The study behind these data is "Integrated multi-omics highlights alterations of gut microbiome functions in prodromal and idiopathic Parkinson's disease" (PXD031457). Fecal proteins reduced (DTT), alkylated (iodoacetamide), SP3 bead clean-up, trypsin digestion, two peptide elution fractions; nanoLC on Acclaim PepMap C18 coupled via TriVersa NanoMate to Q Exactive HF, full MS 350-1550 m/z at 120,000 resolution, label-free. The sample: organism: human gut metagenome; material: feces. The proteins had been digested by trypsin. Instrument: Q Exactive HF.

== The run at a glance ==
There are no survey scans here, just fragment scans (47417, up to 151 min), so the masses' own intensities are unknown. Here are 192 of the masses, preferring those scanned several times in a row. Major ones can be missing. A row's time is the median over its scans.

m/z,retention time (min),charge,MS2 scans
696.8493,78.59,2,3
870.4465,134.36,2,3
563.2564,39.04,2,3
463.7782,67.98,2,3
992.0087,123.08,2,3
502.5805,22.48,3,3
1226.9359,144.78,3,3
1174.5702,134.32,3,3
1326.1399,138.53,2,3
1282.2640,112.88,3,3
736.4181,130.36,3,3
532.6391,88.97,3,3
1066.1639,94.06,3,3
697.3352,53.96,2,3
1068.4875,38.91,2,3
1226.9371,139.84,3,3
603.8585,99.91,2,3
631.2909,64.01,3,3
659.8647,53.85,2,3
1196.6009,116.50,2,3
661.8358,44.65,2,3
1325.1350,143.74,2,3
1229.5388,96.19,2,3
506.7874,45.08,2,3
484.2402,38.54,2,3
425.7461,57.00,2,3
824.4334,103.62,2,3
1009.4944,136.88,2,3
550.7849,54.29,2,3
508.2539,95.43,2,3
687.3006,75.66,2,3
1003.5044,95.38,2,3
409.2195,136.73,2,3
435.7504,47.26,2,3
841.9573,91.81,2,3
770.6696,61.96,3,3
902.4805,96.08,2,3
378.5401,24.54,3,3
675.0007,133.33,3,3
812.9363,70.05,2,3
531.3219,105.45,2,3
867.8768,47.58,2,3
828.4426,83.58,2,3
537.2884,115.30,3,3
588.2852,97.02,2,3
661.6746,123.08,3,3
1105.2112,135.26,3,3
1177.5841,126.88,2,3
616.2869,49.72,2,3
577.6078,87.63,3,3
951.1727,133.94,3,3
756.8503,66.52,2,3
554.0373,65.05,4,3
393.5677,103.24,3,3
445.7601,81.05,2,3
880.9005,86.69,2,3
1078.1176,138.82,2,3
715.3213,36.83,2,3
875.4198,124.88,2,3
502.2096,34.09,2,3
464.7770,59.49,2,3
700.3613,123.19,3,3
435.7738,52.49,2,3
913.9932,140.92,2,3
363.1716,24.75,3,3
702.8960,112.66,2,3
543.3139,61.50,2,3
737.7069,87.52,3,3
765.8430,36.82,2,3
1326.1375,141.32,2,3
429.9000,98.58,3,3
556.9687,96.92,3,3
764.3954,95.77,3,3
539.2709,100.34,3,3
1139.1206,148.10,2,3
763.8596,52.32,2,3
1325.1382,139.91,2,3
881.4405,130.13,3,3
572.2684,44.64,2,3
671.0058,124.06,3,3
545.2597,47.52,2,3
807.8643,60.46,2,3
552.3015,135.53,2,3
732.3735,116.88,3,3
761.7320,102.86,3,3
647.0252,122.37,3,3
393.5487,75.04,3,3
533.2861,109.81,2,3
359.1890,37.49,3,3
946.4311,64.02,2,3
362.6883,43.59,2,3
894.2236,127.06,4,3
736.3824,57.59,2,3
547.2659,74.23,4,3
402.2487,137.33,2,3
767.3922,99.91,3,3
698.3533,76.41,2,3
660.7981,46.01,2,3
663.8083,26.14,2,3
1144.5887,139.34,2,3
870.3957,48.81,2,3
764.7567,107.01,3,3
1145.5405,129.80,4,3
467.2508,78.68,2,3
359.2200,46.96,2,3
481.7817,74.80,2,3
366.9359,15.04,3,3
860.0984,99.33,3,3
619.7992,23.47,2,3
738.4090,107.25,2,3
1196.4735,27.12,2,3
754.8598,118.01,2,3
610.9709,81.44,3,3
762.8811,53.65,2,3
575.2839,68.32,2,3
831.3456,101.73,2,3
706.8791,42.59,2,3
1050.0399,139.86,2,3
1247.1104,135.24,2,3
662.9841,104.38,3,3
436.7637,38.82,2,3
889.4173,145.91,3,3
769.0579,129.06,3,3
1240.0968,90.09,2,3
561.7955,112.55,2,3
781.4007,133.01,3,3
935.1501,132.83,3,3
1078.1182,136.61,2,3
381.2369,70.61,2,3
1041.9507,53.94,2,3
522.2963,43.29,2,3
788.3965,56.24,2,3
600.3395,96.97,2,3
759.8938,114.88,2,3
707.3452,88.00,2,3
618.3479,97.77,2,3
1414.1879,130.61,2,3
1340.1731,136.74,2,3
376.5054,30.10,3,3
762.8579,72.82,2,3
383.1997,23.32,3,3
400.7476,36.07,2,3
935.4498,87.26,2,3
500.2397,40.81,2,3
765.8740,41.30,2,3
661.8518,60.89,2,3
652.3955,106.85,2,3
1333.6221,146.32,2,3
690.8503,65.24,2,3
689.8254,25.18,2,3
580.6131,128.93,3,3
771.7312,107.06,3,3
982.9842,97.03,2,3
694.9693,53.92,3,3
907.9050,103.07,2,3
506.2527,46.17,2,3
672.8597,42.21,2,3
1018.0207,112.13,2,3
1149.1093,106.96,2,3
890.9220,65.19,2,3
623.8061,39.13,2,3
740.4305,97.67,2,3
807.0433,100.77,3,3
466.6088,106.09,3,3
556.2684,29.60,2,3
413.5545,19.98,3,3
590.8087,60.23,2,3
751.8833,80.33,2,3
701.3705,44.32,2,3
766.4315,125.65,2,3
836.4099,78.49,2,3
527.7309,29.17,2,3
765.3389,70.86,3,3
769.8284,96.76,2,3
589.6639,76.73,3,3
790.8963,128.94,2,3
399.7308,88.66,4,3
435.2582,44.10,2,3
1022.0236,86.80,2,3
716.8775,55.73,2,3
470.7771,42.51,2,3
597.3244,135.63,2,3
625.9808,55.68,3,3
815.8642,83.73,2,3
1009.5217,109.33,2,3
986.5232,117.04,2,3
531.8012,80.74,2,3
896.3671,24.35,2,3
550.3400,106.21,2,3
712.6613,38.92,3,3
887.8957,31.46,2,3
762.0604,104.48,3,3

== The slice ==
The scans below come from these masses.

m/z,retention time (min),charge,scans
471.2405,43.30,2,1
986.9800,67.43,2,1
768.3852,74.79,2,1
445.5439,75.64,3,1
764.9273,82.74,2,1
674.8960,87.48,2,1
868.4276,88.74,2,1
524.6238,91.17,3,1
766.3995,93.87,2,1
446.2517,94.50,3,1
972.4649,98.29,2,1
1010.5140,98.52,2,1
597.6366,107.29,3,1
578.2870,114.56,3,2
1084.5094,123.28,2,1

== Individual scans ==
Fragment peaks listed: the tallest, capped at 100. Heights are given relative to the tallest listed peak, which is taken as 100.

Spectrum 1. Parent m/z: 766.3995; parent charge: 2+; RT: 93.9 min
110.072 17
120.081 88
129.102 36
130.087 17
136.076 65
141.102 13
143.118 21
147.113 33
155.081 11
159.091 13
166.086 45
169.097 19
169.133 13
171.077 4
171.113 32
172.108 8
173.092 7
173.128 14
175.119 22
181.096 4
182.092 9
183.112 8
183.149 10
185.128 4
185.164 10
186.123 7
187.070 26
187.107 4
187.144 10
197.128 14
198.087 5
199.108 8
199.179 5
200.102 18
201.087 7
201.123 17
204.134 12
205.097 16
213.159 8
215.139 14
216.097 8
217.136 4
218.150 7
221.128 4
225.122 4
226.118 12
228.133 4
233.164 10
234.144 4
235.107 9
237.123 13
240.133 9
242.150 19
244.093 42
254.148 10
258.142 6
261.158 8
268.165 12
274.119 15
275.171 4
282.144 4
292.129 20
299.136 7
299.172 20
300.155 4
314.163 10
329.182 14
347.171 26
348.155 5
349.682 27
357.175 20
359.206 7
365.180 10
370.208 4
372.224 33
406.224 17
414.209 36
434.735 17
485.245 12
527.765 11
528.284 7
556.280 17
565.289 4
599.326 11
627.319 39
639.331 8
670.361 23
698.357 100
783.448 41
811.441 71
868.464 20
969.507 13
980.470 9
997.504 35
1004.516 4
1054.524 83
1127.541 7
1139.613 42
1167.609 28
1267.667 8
Top candidate: RAADAAAAIGEGLQAF
Conf.: 99%
Fragment ions: {"120.081": "imm F", "166.086": "y1", "237.123": "y2", "242.150": "internal-AIG", "244.093": "internal-GEG", "282.144": "internal-IGE-H2O", "299.172": "internal-GLQ", "300.155": "internal-IGE", "347.171": "y3-H2O", "348.155": "y3-NH3", "349.682": "b8 2+", "357.175": "internal-IGEG", "365.180": "y3", "370.208": "internal-GLQA", "406.224": "b9 2+", "414.209": "b4", "434.735": "b10 2+", "485.245": "b5", "527.765": "b12 2+", "528.284": "a6", "556.280": "b6", "599.326": "a7", "627.319": "b7", "639.331": "b14-H2O 2+", "670.361": "a8", "698.357": "b8", "783.448": "a9", "811.441": "b9", "868.464": "b10", "969.507": "a11", "980.470": "b11-NH3", "997.504": "b11", "1054.524": "b12", "1139.613": "a13", "1167.609": "b13"}

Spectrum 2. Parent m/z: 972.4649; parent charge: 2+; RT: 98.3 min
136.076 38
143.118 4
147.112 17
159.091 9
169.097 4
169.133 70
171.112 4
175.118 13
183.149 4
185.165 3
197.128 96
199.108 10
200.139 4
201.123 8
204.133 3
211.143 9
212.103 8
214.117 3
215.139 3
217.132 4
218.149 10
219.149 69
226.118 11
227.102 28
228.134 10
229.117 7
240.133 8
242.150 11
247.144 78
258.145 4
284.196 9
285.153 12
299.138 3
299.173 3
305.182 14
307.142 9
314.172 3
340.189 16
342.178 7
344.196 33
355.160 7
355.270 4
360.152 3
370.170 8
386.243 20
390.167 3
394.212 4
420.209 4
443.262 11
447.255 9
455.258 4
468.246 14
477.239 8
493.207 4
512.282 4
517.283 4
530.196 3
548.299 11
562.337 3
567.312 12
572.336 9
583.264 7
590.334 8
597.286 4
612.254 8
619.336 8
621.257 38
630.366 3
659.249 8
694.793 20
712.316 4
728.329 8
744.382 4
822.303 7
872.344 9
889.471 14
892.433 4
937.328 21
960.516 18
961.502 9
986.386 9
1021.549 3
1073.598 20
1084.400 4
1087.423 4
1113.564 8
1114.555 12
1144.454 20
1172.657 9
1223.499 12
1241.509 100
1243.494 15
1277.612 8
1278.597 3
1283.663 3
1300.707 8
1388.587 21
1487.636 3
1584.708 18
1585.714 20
Top candidate: VFIPVFPGTNC(cam)EYDSAK
Conf.: 99%
Fragment ions: {"136.076": "imm Y", "147.112": "y1", "200.139": "y2-H2O", "201.123": "y2-NH3", "218.149": "y2", "219.149": "a2", "247.144": "b2", "305.182": "y3", "344.196": "internal-PVF", "370.170": "internal-PGTN", "420.209": "y4", "583.264": "y5", "612.254": "y11-H2O 2+", "621.257": "y11 2+", "659.249": "internal-PGTNC(cam)E", "694.793": "y12 2+", "712.316": "y6", "872.344": "y7", "986.386": "y8", "1087.423": "y9", "1144.454": "y10", "1223.499": "y11-H2O", "1241.509": "y11", "1388.587": "y12", "1487.636": "y13", "1584.708": "y14", "1585.714": "y14 isotope"}

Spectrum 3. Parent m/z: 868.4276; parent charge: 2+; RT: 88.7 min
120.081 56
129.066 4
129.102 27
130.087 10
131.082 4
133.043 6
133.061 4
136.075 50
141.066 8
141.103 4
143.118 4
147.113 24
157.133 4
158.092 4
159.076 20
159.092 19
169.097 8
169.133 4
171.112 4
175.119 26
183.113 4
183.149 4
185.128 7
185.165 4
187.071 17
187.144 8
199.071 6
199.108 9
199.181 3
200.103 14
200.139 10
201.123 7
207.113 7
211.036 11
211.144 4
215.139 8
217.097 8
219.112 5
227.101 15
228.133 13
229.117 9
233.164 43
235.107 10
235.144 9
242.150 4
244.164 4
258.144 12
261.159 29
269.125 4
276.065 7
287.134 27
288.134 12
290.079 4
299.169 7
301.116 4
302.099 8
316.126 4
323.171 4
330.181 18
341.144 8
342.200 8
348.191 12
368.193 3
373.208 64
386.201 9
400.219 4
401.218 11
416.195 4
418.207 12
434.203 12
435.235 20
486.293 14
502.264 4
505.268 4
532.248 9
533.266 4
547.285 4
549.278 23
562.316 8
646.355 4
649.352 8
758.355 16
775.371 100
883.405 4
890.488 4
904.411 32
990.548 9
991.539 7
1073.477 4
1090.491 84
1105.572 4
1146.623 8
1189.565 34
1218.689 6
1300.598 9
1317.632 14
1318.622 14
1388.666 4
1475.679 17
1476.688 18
Top candidate: IFSAQVWEPENPYR
Conf.: 99%
Fragment ions: {"120.081": "imm F", "131.082": "internal-SA-CO", "136.075": "imm Y", "141.066": "internal-SA-H2O", "158.092": "y1-NH3", "159.076": "internal-SA", "159.092": "imm W", "175.119": "y1", "199.108": "internal-EP-CO", "200.103": "internal-AQ", "200.139": "internal-QV-CO", "207.113": "internal-FS-CO", "217.097": "internal-FS-H2O", "227.101": "internal-EP", "228.133": "internal-QV", "233.164": "a2", "235.107": "internal-FS", "261.159": "b2", "269.125": "internal-SAQ-H2O", "287.134": "internal-SAQ", "288.134": "internal-WE-CO", "299.169": "internal-AQV", "316.126": "internal-WE", "330.181": "b3-H2O", "341.144": "internal-PEN", "348.191": "b3", "386.201": "internal-SAQV", "401.218": "b4-H2O", "418.207": "y3-NH3", "434.203": "internal-FSAQ", "435.235": "y3", "532.248": "y4-NH3", "547.285": "b5", "549.278": "y4", "646.355": "b6", "758.355": "y6-NH3", "775.371": "y6", "904.411": "y7", "1073.477": "y8-NH3", "1090.491": "y8", "1189.565": "y9", "1300.598": "y10-NH3", "1317.632": "y10", "1388.666": "y11", "1475.679": "y12", "1476.688": "y12 isotope"}

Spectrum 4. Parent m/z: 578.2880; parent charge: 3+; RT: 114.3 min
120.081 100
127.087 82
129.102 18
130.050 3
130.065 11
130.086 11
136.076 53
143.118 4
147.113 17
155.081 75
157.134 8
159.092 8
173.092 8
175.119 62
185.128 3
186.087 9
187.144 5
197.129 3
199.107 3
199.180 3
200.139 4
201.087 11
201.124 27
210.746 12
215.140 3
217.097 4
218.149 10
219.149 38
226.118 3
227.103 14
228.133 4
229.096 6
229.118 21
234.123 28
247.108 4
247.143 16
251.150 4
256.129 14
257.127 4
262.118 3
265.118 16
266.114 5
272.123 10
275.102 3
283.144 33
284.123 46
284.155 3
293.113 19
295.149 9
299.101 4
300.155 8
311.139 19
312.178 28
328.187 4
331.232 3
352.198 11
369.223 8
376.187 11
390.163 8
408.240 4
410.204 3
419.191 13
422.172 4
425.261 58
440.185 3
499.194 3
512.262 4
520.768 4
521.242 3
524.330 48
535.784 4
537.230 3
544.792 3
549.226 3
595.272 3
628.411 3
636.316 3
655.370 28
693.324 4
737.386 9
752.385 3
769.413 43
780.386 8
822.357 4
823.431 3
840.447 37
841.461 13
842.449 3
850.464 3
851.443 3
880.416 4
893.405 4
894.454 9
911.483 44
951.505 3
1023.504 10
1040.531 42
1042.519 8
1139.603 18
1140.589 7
Top candidate: GPEYFVEAANMVLHR
Conf.: 99%
Fragment ions: {"120.081": "imm F", "127.087": "a2", "136.076": "imm Y", "155.081": "b2", "173.092": "internal-EA-CO", "175.119": "y1", "186.087": "internal-AN", "199.107": "internal-PE-CO", "201.087": "internal-EA", "201.124": "internal-VE-CO", "219.149": "internal-FV-CO", "227.103": "internal-PE", "229.118": "internal-VE", "247.143": "internal-FV", "251.150": "internal-LH", "256.129": "a3", "257.127": "internal-AAN", "265.118": "internal-EY-CO", "266.114": "b3-H2O", "272.123": "internal-EAA", "275.102": "internal-EY-H2O", "283.144": "internal-YF-CO", "284.123": "b3", "293.113": "internal-EY", "295.149": "y2-NH3", "300.155": "internal-VEA", "311.139": "internal-YF", "312.178": "y2", "328.187": "y5 2+", "376.187": "internal-FVE", "390.163": "internal-PEY", "410.204": "internal-YFV", "425.261": "y3", "520.768": "y9 2+", "524.330": "y4", "537.230": "internal-PEYF", "655.370": "y5", "693.324": "b6", "752.385": "y6-NH3", "769.413": "y6", "823.431": "y7-NH3", "840.447": "y7", "893.405": "b8", "894.454": "y8-NH3", "911.483": "y8", "1023.504": "y9-NH3", "1040.531": "y9", "1139.603": "y10"}

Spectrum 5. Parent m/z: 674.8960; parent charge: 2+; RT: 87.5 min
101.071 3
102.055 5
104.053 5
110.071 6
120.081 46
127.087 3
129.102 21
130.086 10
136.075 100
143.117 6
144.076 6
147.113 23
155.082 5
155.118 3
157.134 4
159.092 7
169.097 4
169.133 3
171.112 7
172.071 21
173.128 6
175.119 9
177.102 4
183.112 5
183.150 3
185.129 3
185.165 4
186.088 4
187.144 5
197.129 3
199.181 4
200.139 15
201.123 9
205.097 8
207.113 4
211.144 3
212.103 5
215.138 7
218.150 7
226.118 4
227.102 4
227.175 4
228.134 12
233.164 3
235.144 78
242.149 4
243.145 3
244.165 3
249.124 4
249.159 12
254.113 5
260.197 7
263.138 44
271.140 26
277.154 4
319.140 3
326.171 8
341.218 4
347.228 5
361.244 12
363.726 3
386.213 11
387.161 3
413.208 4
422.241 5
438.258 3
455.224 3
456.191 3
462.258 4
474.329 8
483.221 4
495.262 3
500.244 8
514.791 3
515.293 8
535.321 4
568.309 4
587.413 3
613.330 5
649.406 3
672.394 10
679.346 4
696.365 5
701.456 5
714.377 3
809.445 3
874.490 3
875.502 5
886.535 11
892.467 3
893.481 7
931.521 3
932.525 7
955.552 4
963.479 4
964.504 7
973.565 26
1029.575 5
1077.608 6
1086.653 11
Top candidate: VYLSGQNLLTIK
Conf.: 50%
Alternative assignments: VYLSGQNLLTLK, probability 50%
Mass alone cannot separate the I and L versions.
Fragment ions (first sequence): {"101.071": "imm Q", "129.102": "y1-H2O", "130.086": "y1-NH3", "136.075": "imm Y", "147.113": "y1", "235.144": "a2", "260.197": "y2", "263.138": "b2", "341.218": "internal-NLL", "361.244": "y3", "387.161": "internal-SGQN", "474.329": "y4", "535.321": "y10-NH3 2+", "587.413": "y5", "701.456": "y6", "886.535": "y8", "955.552": "y9-H2O", "973.565": "y9", "1086.653": "y10"}

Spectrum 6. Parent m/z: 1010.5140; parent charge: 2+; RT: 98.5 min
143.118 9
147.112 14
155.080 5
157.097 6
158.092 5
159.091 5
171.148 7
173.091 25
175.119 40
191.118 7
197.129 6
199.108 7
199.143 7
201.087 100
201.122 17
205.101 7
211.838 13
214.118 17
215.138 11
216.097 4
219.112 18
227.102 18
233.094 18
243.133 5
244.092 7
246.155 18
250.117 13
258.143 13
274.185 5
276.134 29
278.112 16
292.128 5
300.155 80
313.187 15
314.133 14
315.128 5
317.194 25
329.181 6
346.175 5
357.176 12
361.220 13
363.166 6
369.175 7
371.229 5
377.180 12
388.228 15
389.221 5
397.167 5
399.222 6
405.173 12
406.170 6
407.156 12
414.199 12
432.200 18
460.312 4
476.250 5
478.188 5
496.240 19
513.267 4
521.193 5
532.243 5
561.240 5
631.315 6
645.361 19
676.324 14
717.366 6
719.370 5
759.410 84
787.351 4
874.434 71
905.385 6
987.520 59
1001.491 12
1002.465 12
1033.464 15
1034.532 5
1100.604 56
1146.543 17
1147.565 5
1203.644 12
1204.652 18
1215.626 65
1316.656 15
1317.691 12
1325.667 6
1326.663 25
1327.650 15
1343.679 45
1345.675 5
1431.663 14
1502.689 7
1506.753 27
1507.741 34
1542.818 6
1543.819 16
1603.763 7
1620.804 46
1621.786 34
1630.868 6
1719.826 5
Top candidate: AEVVNYQDLLDNGSLAAAR via the M+1 peak
Conf.: 99%
Fragment ions: {"158.092": "y1-NH3", "171.148": "internal-VV-CO", "173.091": "a2", "175.119": "y1", "199.143": "internal-VV", "201.087": "b2", "201.122": "internal-SL", "214.118": "internal-VN", "216.097": "internal-QD-CO", "244.092": "internal-QD", "246.155": "y2", "250.117": "internal-NY-CO", "258.143": "internal-GSL", "278.112": "internal-NY", "292.128": "internal-YQ", "300.155": "b3", "313.187": "internal-VVN", "317.194": "y3", "329.181": "internal-GSLA", "357.176": "internal-QDL", "371.229": "a4", "377.180": "internal-VNY", "388.228": "y4", "399.222": "b4", "406.170": "internal-NYQ", "407.156": "internal-YQD", "476.250": "internal-VVNY", "496.240": "b5-NH3", "513.267": "b5", "645.361": "y7", "676.324": "b6", "759.410": "y8", "787.351": "b7-NH3", "874.434": "y9", "987.520": "y10", "1001.491": "parent-NH3 2+", "1100.604": "y11", "1215.626": "y12", "1325.667": "y13-H2O", "1326.663": "y13-NH3", "1343.679": "y13", "1431.663": "b13", "1506.753": "y14", "1603.763": "y15-NH3", "1620.804": "y15"}

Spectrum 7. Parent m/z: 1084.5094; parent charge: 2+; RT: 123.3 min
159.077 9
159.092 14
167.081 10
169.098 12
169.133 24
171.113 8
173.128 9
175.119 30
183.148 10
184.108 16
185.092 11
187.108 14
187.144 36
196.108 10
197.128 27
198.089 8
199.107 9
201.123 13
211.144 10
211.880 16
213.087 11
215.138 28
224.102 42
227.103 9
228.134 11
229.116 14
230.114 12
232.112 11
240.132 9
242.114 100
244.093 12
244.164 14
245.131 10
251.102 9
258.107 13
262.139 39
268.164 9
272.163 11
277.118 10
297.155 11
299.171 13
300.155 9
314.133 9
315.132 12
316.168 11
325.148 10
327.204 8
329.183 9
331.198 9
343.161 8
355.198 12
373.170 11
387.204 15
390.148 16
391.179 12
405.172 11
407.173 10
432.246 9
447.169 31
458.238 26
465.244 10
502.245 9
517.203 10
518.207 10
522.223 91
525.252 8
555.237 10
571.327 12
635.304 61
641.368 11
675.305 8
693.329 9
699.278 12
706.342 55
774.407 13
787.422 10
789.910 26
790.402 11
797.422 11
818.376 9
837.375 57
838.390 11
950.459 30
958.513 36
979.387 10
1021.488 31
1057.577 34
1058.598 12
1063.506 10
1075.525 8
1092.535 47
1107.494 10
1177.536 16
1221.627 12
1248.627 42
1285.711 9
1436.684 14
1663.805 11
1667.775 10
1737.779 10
Top candidate: GTTLGADDGMGVAAIMAIMEDK via the M+1 peak
Conf.: 99%
Fragment ions: {"159.077": "b2", "228.134": "internal-GVA", "242.114": "b3-H2O", "244.093": "internal-GAD", "262.139": "y2", "299.171": "internal-GVAA", "316.168": "internal-AIM", "355.198": "b4-H2O", "373.170": "y3-H2O", "387.204": "internal-AAIM", "391.179": "y3", "522.223": "y4", "635.304": "y5", "706.342": "y6", "837.375": "y7", "950.459": "y8", "1021.488": "y9", "1075.525": "y10-NH3", "1092.535": "y10", "1248.627": "y12", "1436.684": "y14", "1737.779": "y17"}

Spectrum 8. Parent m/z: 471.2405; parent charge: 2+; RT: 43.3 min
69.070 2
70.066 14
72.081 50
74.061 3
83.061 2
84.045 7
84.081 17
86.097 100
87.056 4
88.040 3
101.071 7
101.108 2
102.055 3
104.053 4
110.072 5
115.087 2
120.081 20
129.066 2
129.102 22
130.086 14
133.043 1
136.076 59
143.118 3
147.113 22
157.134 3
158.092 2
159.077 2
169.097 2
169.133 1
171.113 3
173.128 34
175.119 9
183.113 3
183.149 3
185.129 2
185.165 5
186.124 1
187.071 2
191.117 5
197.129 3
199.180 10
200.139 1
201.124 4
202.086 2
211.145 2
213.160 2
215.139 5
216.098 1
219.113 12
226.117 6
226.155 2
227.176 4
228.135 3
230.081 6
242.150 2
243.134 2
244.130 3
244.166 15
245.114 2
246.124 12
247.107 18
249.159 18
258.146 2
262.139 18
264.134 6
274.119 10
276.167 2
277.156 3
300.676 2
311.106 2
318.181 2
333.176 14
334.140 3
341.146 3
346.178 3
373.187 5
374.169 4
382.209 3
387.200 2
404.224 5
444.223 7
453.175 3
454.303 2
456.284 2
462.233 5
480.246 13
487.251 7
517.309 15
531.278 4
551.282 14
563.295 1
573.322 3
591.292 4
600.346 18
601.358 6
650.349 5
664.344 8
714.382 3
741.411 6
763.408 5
Top candidate: QYVAFADK
Conf.: 99%
Fragment ions: {"72.081": "imm V", "84.045": "imm Q-NH3", "84.081": "imm K-NH3", "88.040": "imm D", "101.071": "a1", "101.108": "imm K", "120.081": "imm F", "129.102": "y1-H2O", "130.086": "y1-NH3", "136.076": "imm Y", "147.113": "y1", "244.130": "y2-H2O", "245.114": "y2-NH3", "262.139": "y2", "264.134": "a2", "274.119": "b2-H2O", "318.181": "internal-VAF", "333.176": "y3", "334.140": "internal-FAD", "373.187": "b3-H2O", "374.169": "b3-NH3", "444.223": "b4-H2O", "462.233": "b4", "480.246": "y4", "551.282": "y5", "591.292": "b5-H2O", "650.349": "y6"}

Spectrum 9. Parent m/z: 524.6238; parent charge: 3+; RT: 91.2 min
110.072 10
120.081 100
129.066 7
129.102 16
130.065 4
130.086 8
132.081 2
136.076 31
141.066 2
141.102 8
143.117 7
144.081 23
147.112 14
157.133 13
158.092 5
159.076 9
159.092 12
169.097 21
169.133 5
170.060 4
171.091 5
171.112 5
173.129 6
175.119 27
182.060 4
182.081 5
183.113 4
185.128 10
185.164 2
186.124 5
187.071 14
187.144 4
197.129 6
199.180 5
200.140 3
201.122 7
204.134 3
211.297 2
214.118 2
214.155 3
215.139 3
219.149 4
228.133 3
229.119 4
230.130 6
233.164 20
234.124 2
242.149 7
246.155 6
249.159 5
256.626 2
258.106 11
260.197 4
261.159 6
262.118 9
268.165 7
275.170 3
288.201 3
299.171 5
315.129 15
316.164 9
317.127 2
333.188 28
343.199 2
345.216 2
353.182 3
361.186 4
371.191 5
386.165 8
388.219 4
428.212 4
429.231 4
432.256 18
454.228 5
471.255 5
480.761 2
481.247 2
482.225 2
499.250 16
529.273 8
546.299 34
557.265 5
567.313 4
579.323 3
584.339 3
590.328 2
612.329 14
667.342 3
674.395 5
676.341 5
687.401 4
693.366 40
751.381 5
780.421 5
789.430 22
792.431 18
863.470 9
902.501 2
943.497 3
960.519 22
Top candidate: IAGEQLPAVFNVSAR
Conf.: 99%
Fragment ions: {"120.081": "imm F", "129.066": "internal-AG", "141.066": "internal-SA-H2O", "141.102": "internal-PA-CO", "143.117": "internal-AV-CO", "157.133": "a2", "158.092": "y1-NH3", "159.076": "internal-SA", "169.097": "internal-PA", "171.112": "internal-AV", "175.119": "y1", "185.128": "b2", "186.124": "internal-NV-CO", "187.071": "internal-GE", "214.118": "internal-NV", "214.155": "a3", "234.124": "internal-FN-CO", "242.149": "b3", "246.155": "y2", "258.106": "internal-EQ", "262.118": "internal-FN", "268.165": "internal-PAV", "315.129": "internal-GEQ", "316.164": "y3-NH3", "333.188": "y3", "343.199": "a4", "353.182": "b4-H2O", "361.186": "internal-VFN", "371.191": "b4", "386.165": "internal-AGEQ", "428.212": "internal-GEQL", "432.256": "y4", "471.255": "a5", "480.761": "y9 2+", "482.225": "b5-NH3", "499.250": "b5", "529.273": "y5-NH3", "546.299": "y5", "584.339": "a6", "612.329": "b6", "676.341": "y6-NH3", "693.366": "y6", "780.421": "b8", "792.431": "y7", "863.470": "y8", "943.497": "y9-NH3", "960.519": "y9"}

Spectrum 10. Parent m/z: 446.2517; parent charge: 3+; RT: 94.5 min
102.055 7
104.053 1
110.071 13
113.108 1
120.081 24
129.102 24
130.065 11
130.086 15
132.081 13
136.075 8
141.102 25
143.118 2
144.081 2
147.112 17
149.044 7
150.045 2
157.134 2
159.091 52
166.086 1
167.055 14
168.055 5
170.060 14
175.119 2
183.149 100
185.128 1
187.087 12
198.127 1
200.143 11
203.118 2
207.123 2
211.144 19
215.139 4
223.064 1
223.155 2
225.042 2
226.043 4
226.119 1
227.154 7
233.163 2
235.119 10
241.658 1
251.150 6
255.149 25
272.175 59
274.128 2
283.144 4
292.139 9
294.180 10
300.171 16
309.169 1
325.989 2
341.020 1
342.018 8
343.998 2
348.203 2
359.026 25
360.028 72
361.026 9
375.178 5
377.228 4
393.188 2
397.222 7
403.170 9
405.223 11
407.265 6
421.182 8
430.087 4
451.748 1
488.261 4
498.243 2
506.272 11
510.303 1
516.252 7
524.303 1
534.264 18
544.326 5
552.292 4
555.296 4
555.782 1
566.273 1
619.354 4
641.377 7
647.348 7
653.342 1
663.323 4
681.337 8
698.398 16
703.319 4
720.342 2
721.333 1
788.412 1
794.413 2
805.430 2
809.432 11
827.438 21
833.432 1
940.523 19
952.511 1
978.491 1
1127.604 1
Top candidate: PIWIEGPHLFK
Conf.: 99%
Fragment ions: {"102.055": "imm E", "110.071": "imm H", "120.081": "imm F", "129.102": "y1-H2O", "130.086": "y1-NH3", "147.112": "y1", "159.091": "imm W", "183.149": "a2", "211.144": "b2", "292.139": "internal-GPH", "294.180": "y2", "348.203": "internal-PHL", "397.222": "b3", "405.223": "y7-H2O 2+", "407.265": "y3", "421.182": "internal-EGPH", "510.303": "b4", "544.326": "y4", "555.296": "y9-NH3 2+", "641.377": "y5", "698.398": "y6", "809.432": "y7-H2O", "827.438": "y7", "940.523": "y8"}

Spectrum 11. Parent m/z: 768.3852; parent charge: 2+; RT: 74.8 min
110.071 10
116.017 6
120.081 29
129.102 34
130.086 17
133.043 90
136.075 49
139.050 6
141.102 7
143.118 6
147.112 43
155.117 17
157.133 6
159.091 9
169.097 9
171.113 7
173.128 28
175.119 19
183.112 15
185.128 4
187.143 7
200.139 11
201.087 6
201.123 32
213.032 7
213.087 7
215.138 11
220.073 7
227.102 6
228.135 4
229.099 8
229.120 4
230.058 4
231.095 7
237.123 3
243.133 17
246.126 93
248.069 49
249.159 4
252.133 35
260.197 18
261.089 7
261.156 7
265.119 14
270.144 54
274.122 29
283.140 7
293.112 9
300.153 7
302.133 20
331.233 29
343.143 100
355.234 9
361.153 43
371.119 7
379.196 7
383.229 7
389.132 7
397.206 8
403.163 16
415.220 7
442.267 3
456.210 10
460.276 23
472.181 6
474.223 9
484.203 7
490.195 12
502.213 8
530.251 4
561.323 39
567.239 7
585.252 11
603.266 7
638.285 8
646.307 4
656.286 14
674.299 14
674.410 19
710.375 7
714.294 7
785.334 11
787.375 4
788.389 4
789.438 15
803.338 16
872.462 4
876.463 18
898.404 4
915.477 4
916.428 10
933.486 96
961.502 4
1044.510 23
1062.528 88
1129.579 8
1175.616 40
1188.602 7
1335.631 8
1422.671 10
Top candidate: ISC(cam)LEGSDITEAIK
Conf.: 99%
Fragment ions: {"129.102": "y1-H2O", "130.086": "y1-NH3", "133.043": "imm C(cam)", "147.112": "y1", "157.133": "internal-AI-CO", "173.128": "a2", "183.112": "b2-H2O", "185.128": "internal-AI", "187.143": "internal-IT-CO", "201.087": "internal-EA", "201.123": "b2", "213.087": "internal-TE-H2O", "215.138": "internal-IT", "220.073": "internal-SC(cam)-CO", "230.058": "internal-SC(cam)-H2O", "231.095": "internal-TE", "243.133": "internal-LE", "246.126": "internal-C(cam)L-CO", "248.069": "internal-SC(cam)", "260.197": "y2", "274.122": "internal-C(cam)L", "300.153": "internal-LEG", "302.133": "internal-TEA", "331.233": "y3", "343.143": "b3-H2O", "361.153": "b3", "389.132": "internal-EGSD", "403.163": "internal-C(cam)LE", "415.220": "internal-ITEA", "442.267": "y4-H2O", "460.276": "y4", "490.195": "internal-SC(cam)LE", "561.323": "y5", "674.410": "y6", "789.438": "y7", "876.463": "y8", "915.477": "y9-H2O", "933.486": "y9", "1044.510": "y10-H2O", "1062.528": "y10", "1175.616": "y11", "1335.631": "y12", "1422.671": "y13"}

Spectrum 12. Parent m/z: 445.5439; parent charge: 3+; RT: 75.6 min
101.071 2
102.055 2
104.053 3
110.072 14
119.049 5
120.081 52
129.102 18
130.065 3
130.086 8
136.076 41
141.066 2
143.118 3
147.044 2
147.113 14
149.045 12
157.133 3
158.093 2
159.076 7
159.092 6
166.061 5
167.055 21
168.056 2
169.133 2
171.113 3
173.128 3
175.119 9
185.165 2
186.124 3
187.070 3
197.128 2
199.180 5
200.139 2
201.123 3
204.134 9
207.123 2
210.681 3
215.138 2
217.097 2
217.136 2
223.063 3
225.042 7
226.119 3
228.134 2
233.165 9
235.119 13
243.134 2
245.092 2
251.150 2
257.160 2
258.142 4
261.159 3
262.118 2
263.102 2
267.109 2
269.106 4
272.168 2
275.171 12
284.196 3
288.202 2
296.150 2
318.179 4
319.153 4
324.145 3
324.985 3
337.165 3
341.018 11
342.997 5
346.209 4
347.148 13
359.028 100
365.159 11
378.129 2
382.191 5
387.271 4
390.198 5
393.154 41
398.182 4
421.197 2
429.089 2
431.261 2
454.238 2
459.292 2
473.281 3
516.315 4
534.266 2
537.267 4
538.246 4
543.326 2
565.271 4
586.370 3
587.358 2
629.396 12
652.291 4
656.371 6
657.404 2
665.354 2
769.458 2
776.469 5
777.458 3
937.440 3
Top candidate: YPHWVDFDAGK
Conf.: 99%
Fragment ions: {"110.072": "imm H", "120.081": "imm F", "129.102": "y1-H2O", "130.086": "y1-NH3", "136.076": "imm Y", "147.113": "y1", "159.092": "imm W", "186.124": "y2-H2O", "204.134": "y2", "257.160": "y3-H2O", "258.142": "y3-NH3", "275.171": "y3", "378.129": "internal-DFD", "390.198": "y4", "398.182": "b3", "421.197": "internal-PHW", "537.267": "y5", "652.291": "y6", "937.440": "y8"}

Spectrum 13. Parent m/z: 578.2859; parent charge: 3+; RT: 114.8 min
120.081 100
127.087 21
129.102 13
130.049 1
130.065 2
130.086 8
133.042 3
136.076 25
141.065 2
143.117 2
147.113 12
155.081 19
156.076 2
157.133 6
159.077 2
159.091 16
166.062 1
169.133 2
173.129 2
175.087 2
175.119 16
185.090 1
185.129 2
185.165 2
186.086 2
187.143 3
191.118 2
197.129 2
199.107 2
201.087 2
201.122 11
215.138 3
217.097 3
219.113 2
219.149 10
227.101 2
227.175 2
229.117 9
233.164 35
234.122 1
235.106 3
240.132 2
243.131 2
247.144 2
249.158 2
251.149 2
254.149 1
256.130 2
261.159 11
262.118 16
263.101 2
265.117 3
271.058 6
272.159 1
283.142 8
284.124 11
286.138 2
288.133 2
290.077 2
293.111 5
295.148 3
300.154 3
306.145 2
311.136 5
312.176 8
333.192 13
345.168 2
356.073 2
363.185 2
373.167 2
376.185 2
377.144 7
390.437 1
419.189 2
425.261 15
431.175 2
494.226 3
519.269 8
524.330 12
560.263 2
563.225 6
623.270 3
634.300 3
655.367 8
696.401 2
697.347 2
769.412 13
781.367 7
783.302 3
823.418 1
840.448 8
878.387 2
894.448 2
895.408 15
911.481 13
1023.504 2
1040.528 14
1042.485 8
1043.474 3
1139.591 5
The same precursor as scan 4. The peaks in common include scan 4's y3, y4, y5, y6, y7, y8, y9 and y10.
Top candidate: GPEYFVEAANMVLHR
Conf.: 99%
Fragment ions: {"120.081": "imm F", "127.087": "a2", "136.076": "imm Y", "155.081": "b2", "175.119": "y1", "186.086": "internal-AN", "199.107": "internal-PE-CO", "201.087": "internal-EA", "201.122": "internal-VE-CO", "219.149": "internal-FV-CO", "227.101": "internal-PE", "229.117": "internal-VE", "247.144": "internal-FV", "251.149": "internal-LH", "256.130": "a3", "265.117": "internal-EY-CO", "283.142": "internal-YF-CO", "284.124": "b3", "293.111": "internal-EY", "295.148": "y2-NH3", "300.154": "internal-VEA", "311.136": "internal-YF", "312.176": "y2", "376.185": "internal-FVE", "425.261": "y3", "524.330": "y4", "655.367": "y5", "769.412": "y6", "781.367": "y13-NH3 2+", "823.418": "y7-NH3", "840.448": "y7", "911.481": "y8", "1023.504": "y9-NH3", "1040.528": "y9", "1139.591": "y10"}

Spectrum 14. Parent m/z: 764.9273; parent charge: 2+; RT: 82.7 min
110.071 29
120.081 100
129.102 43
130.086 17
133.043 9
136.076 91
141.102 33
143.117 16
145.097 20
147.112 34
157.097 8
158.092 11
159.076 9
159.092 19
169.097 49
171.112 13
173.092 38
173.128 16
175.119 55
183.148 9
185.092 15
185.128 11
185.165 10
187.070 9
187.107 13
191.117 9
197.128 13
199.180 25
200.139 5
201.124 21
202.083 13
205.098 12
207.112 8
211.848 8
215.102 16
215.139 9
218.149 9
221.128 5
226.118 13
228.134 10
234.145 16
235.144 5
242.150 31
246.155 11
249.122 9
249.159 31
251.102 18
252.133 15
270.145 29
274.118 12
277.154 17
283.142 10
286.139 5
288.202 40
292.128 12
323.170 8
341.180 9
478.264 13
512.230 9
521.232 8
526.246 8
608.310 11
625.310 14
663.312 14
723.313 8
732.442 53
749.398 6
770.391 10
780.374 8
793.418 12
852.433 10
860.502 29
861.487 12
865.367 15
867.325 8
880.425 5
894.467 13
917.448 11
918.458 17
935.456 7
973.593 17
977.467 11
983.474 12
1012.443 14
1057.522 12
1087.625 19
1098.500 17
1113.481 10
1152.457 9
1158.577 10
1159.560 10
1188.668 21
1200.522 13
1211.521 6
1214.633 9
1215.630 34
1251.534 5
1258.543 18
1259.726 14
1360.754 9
Top candidate: PATATNLQPTVLFR
Conf.: 99%
Fragment ions: {"120.081": "imm F", "141.102": "a2", "158.092": "y1-NH3", "169.097": "b2", "175.119": "y1", "242.150": "a3", "252.133": "b3-H2O", "270.145": "b3", "323.170": "b4-H2O", "341.180": "b4", "732.442": "y6", "860.502": "y7", "894.467": "b9", "973.593": "y8", "1087.625": "y9", "1188.668": "y10", "1259.726": "y11", "1360.754": "y12"}

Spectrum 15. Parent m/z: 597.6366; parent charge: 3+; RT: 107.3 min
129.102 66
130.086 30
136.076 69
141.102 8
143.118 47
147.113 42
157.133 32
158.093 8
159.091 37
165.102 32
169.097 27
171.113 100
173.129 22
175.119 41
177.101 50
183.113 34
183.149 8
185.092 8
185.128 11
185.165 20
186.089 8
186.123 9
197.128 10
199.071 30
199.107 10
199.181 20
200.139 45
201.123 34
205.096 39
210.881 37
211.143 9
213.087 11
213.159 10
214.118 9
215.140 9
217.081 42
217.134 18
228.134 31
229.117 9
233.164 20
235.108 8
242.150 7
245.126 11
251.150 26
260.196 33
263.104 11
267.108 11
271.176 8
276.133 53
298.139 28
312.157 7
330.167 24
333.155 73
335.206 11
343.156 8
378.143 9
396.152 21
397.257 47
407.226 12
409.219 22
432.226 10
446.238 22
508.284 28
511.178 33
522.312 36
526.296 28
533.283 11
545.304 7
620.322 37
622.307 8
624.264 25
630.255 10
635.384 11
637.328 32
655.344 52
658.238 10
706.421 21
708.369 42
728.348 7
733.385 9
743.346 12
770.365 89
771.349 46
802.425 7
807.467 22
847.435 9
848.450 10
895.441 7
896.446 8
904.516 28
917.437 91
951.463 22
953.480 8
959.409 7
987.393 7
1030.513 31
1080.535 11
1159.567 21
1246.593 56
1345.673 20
Top candidate: IGFQVSELFDEEHLK
Conf.: 99%
Fragment ions: {"129.102": "y1-H2O", "130.086": "y1-NH3", "143.118": "a2", "147.113": "y1", "171.113": "b2", "260.196": "y2", "312.157": "internal-SEL-H2O", "330.167": "internal-SEL", "333.155": "internal-GFQ", "378.143": "internal-EEH-H2O", "396.152": "internal-EEH", "397.257": "y3", "432.226": "internal-GFQV", "446.238": "b4", "508.284": "y4-H2O", "511.178": "internal-DEEH", "526.296": "y4", "545.304": "b5", "637.328": "y5-H2O", "655.344": "y5", "728.348": "y12-H2O 2+", "770.365": "y6", "917.437": "y7", "1030.513": "y8", "1159.567": "y9", "1246.593": "y10", "1345.673": "y11"}

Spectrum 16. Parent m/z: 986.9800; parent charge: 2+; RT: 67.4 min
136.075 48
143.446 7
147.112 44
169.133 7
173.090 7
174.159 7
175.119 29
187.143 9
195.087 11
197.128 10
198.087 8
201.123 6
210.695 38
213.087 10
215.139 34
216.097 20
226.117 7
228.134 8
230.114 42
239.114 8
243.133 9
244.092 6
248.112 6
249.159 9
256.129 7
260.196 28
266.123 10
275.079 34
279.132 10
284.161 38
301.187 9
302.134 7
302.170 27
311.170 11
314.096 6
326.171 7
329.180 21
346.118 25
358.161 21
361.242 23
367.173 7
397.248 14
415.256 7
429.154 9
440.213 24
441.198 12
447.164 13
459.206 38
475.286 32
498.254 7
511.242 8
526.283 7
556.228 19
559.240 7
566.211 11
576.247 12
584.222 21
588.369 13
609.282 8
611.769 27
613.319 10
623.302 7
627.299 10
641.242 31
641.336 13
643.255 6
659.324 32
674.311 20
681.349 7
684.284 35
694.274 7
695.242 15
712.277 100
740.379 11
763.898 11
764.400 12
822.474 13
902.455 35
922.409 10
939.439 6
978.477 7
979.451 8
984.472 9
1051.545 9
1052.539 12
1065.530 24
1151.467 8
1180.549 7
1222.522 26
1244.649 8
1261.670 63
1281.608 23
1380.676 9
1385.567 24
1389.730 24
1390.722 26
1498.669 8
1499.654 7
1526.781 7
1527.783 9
Top candidate: NC(cam)ATHGAPLGGDAYINTIK
Conf.: 99%
Fragment ions: {"136.075": "imm Y", "147.112": "y1", "173.090": "internal-AT", "187.143": "internal-TI-CO", "195.087": "internal-HG", "197.128": "internal-TI-H2O", "198.087": "internal-NT-H2O", "215.139": "internal-TI", "216.097": "internal-NT", "226.117": "internal-GAP", "228.134": "internal-IN", "239.114": "internal-TH", "244.092": "internal-GDA", "260.196": "y2", "266.123": "internal-HGA", "275.079": "b2", "311.170": "internal-INT-H2O", "329.180": "internal-INT", "346.118": "b3", "361.242": "y3", "367.173": "internal-ATHG", "429.154": "b4-H2O", "440.213": "internal-PLGGD", "447.164": "b4", "475.286": "y4", "556.228": "a5", "566.211": "b5-H2O", "576.247": "b12 2+", "584.222": "b5", "588.369": "y5", "611.769": "b13 2+", "641.242": "b6", "684.284": "b14-H2O 2+", "694.274": "b7-H2O", "712.277": "b7", "763.898": "y15 2+", "764.400": "y15 2+ isotope", "822.474": "y7", "922.409": "b9", "1051.545": "y10", "1052.539": "y10 isotope", "1222.522": "b13", "1244.649": "y12-NH3", "1261.670": "y12", "1389.730": "y14", "1390.722": "y14 isotope", "1498.669": "b15", "1526.781": "y15", "1527.783": "y15 isotope"}

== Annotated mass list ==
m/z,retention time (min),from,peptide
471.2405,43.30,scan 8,QYVAFADK
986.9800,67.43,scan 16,NC(cam)ATHGAPLGGDAYINTIK
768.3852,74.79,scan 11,ISC(cam)LEGSDITEAIK
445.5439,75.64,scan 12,YPHWVDFDAGK
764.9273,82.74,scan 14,PATATNLQPTVLFR
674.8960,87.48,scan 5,VYLSGQNLLTIK (I or L uncertain)
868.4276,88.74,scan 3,IFSAQVWEPENPYR
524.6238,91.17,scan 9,IAGEQLPAVFNVSAR
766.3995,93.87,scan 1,RAADAAAAIGEGLQAF
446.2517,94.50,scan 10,PIWIEGPHLFK
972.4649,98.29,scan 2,VFIPVFPGTNC(cam)EYDSAK
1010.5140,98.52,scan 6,AEVVNYQDLLDNGSLAAAR via the M+1 peak
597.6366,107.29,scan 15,IGFQVSELFDEEHLK
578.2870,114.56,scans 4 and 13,GPEYFVEAANMVLHR
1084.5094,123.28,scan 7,GTTLGADDGMGVAAIMAIMEDK via the M+1 peak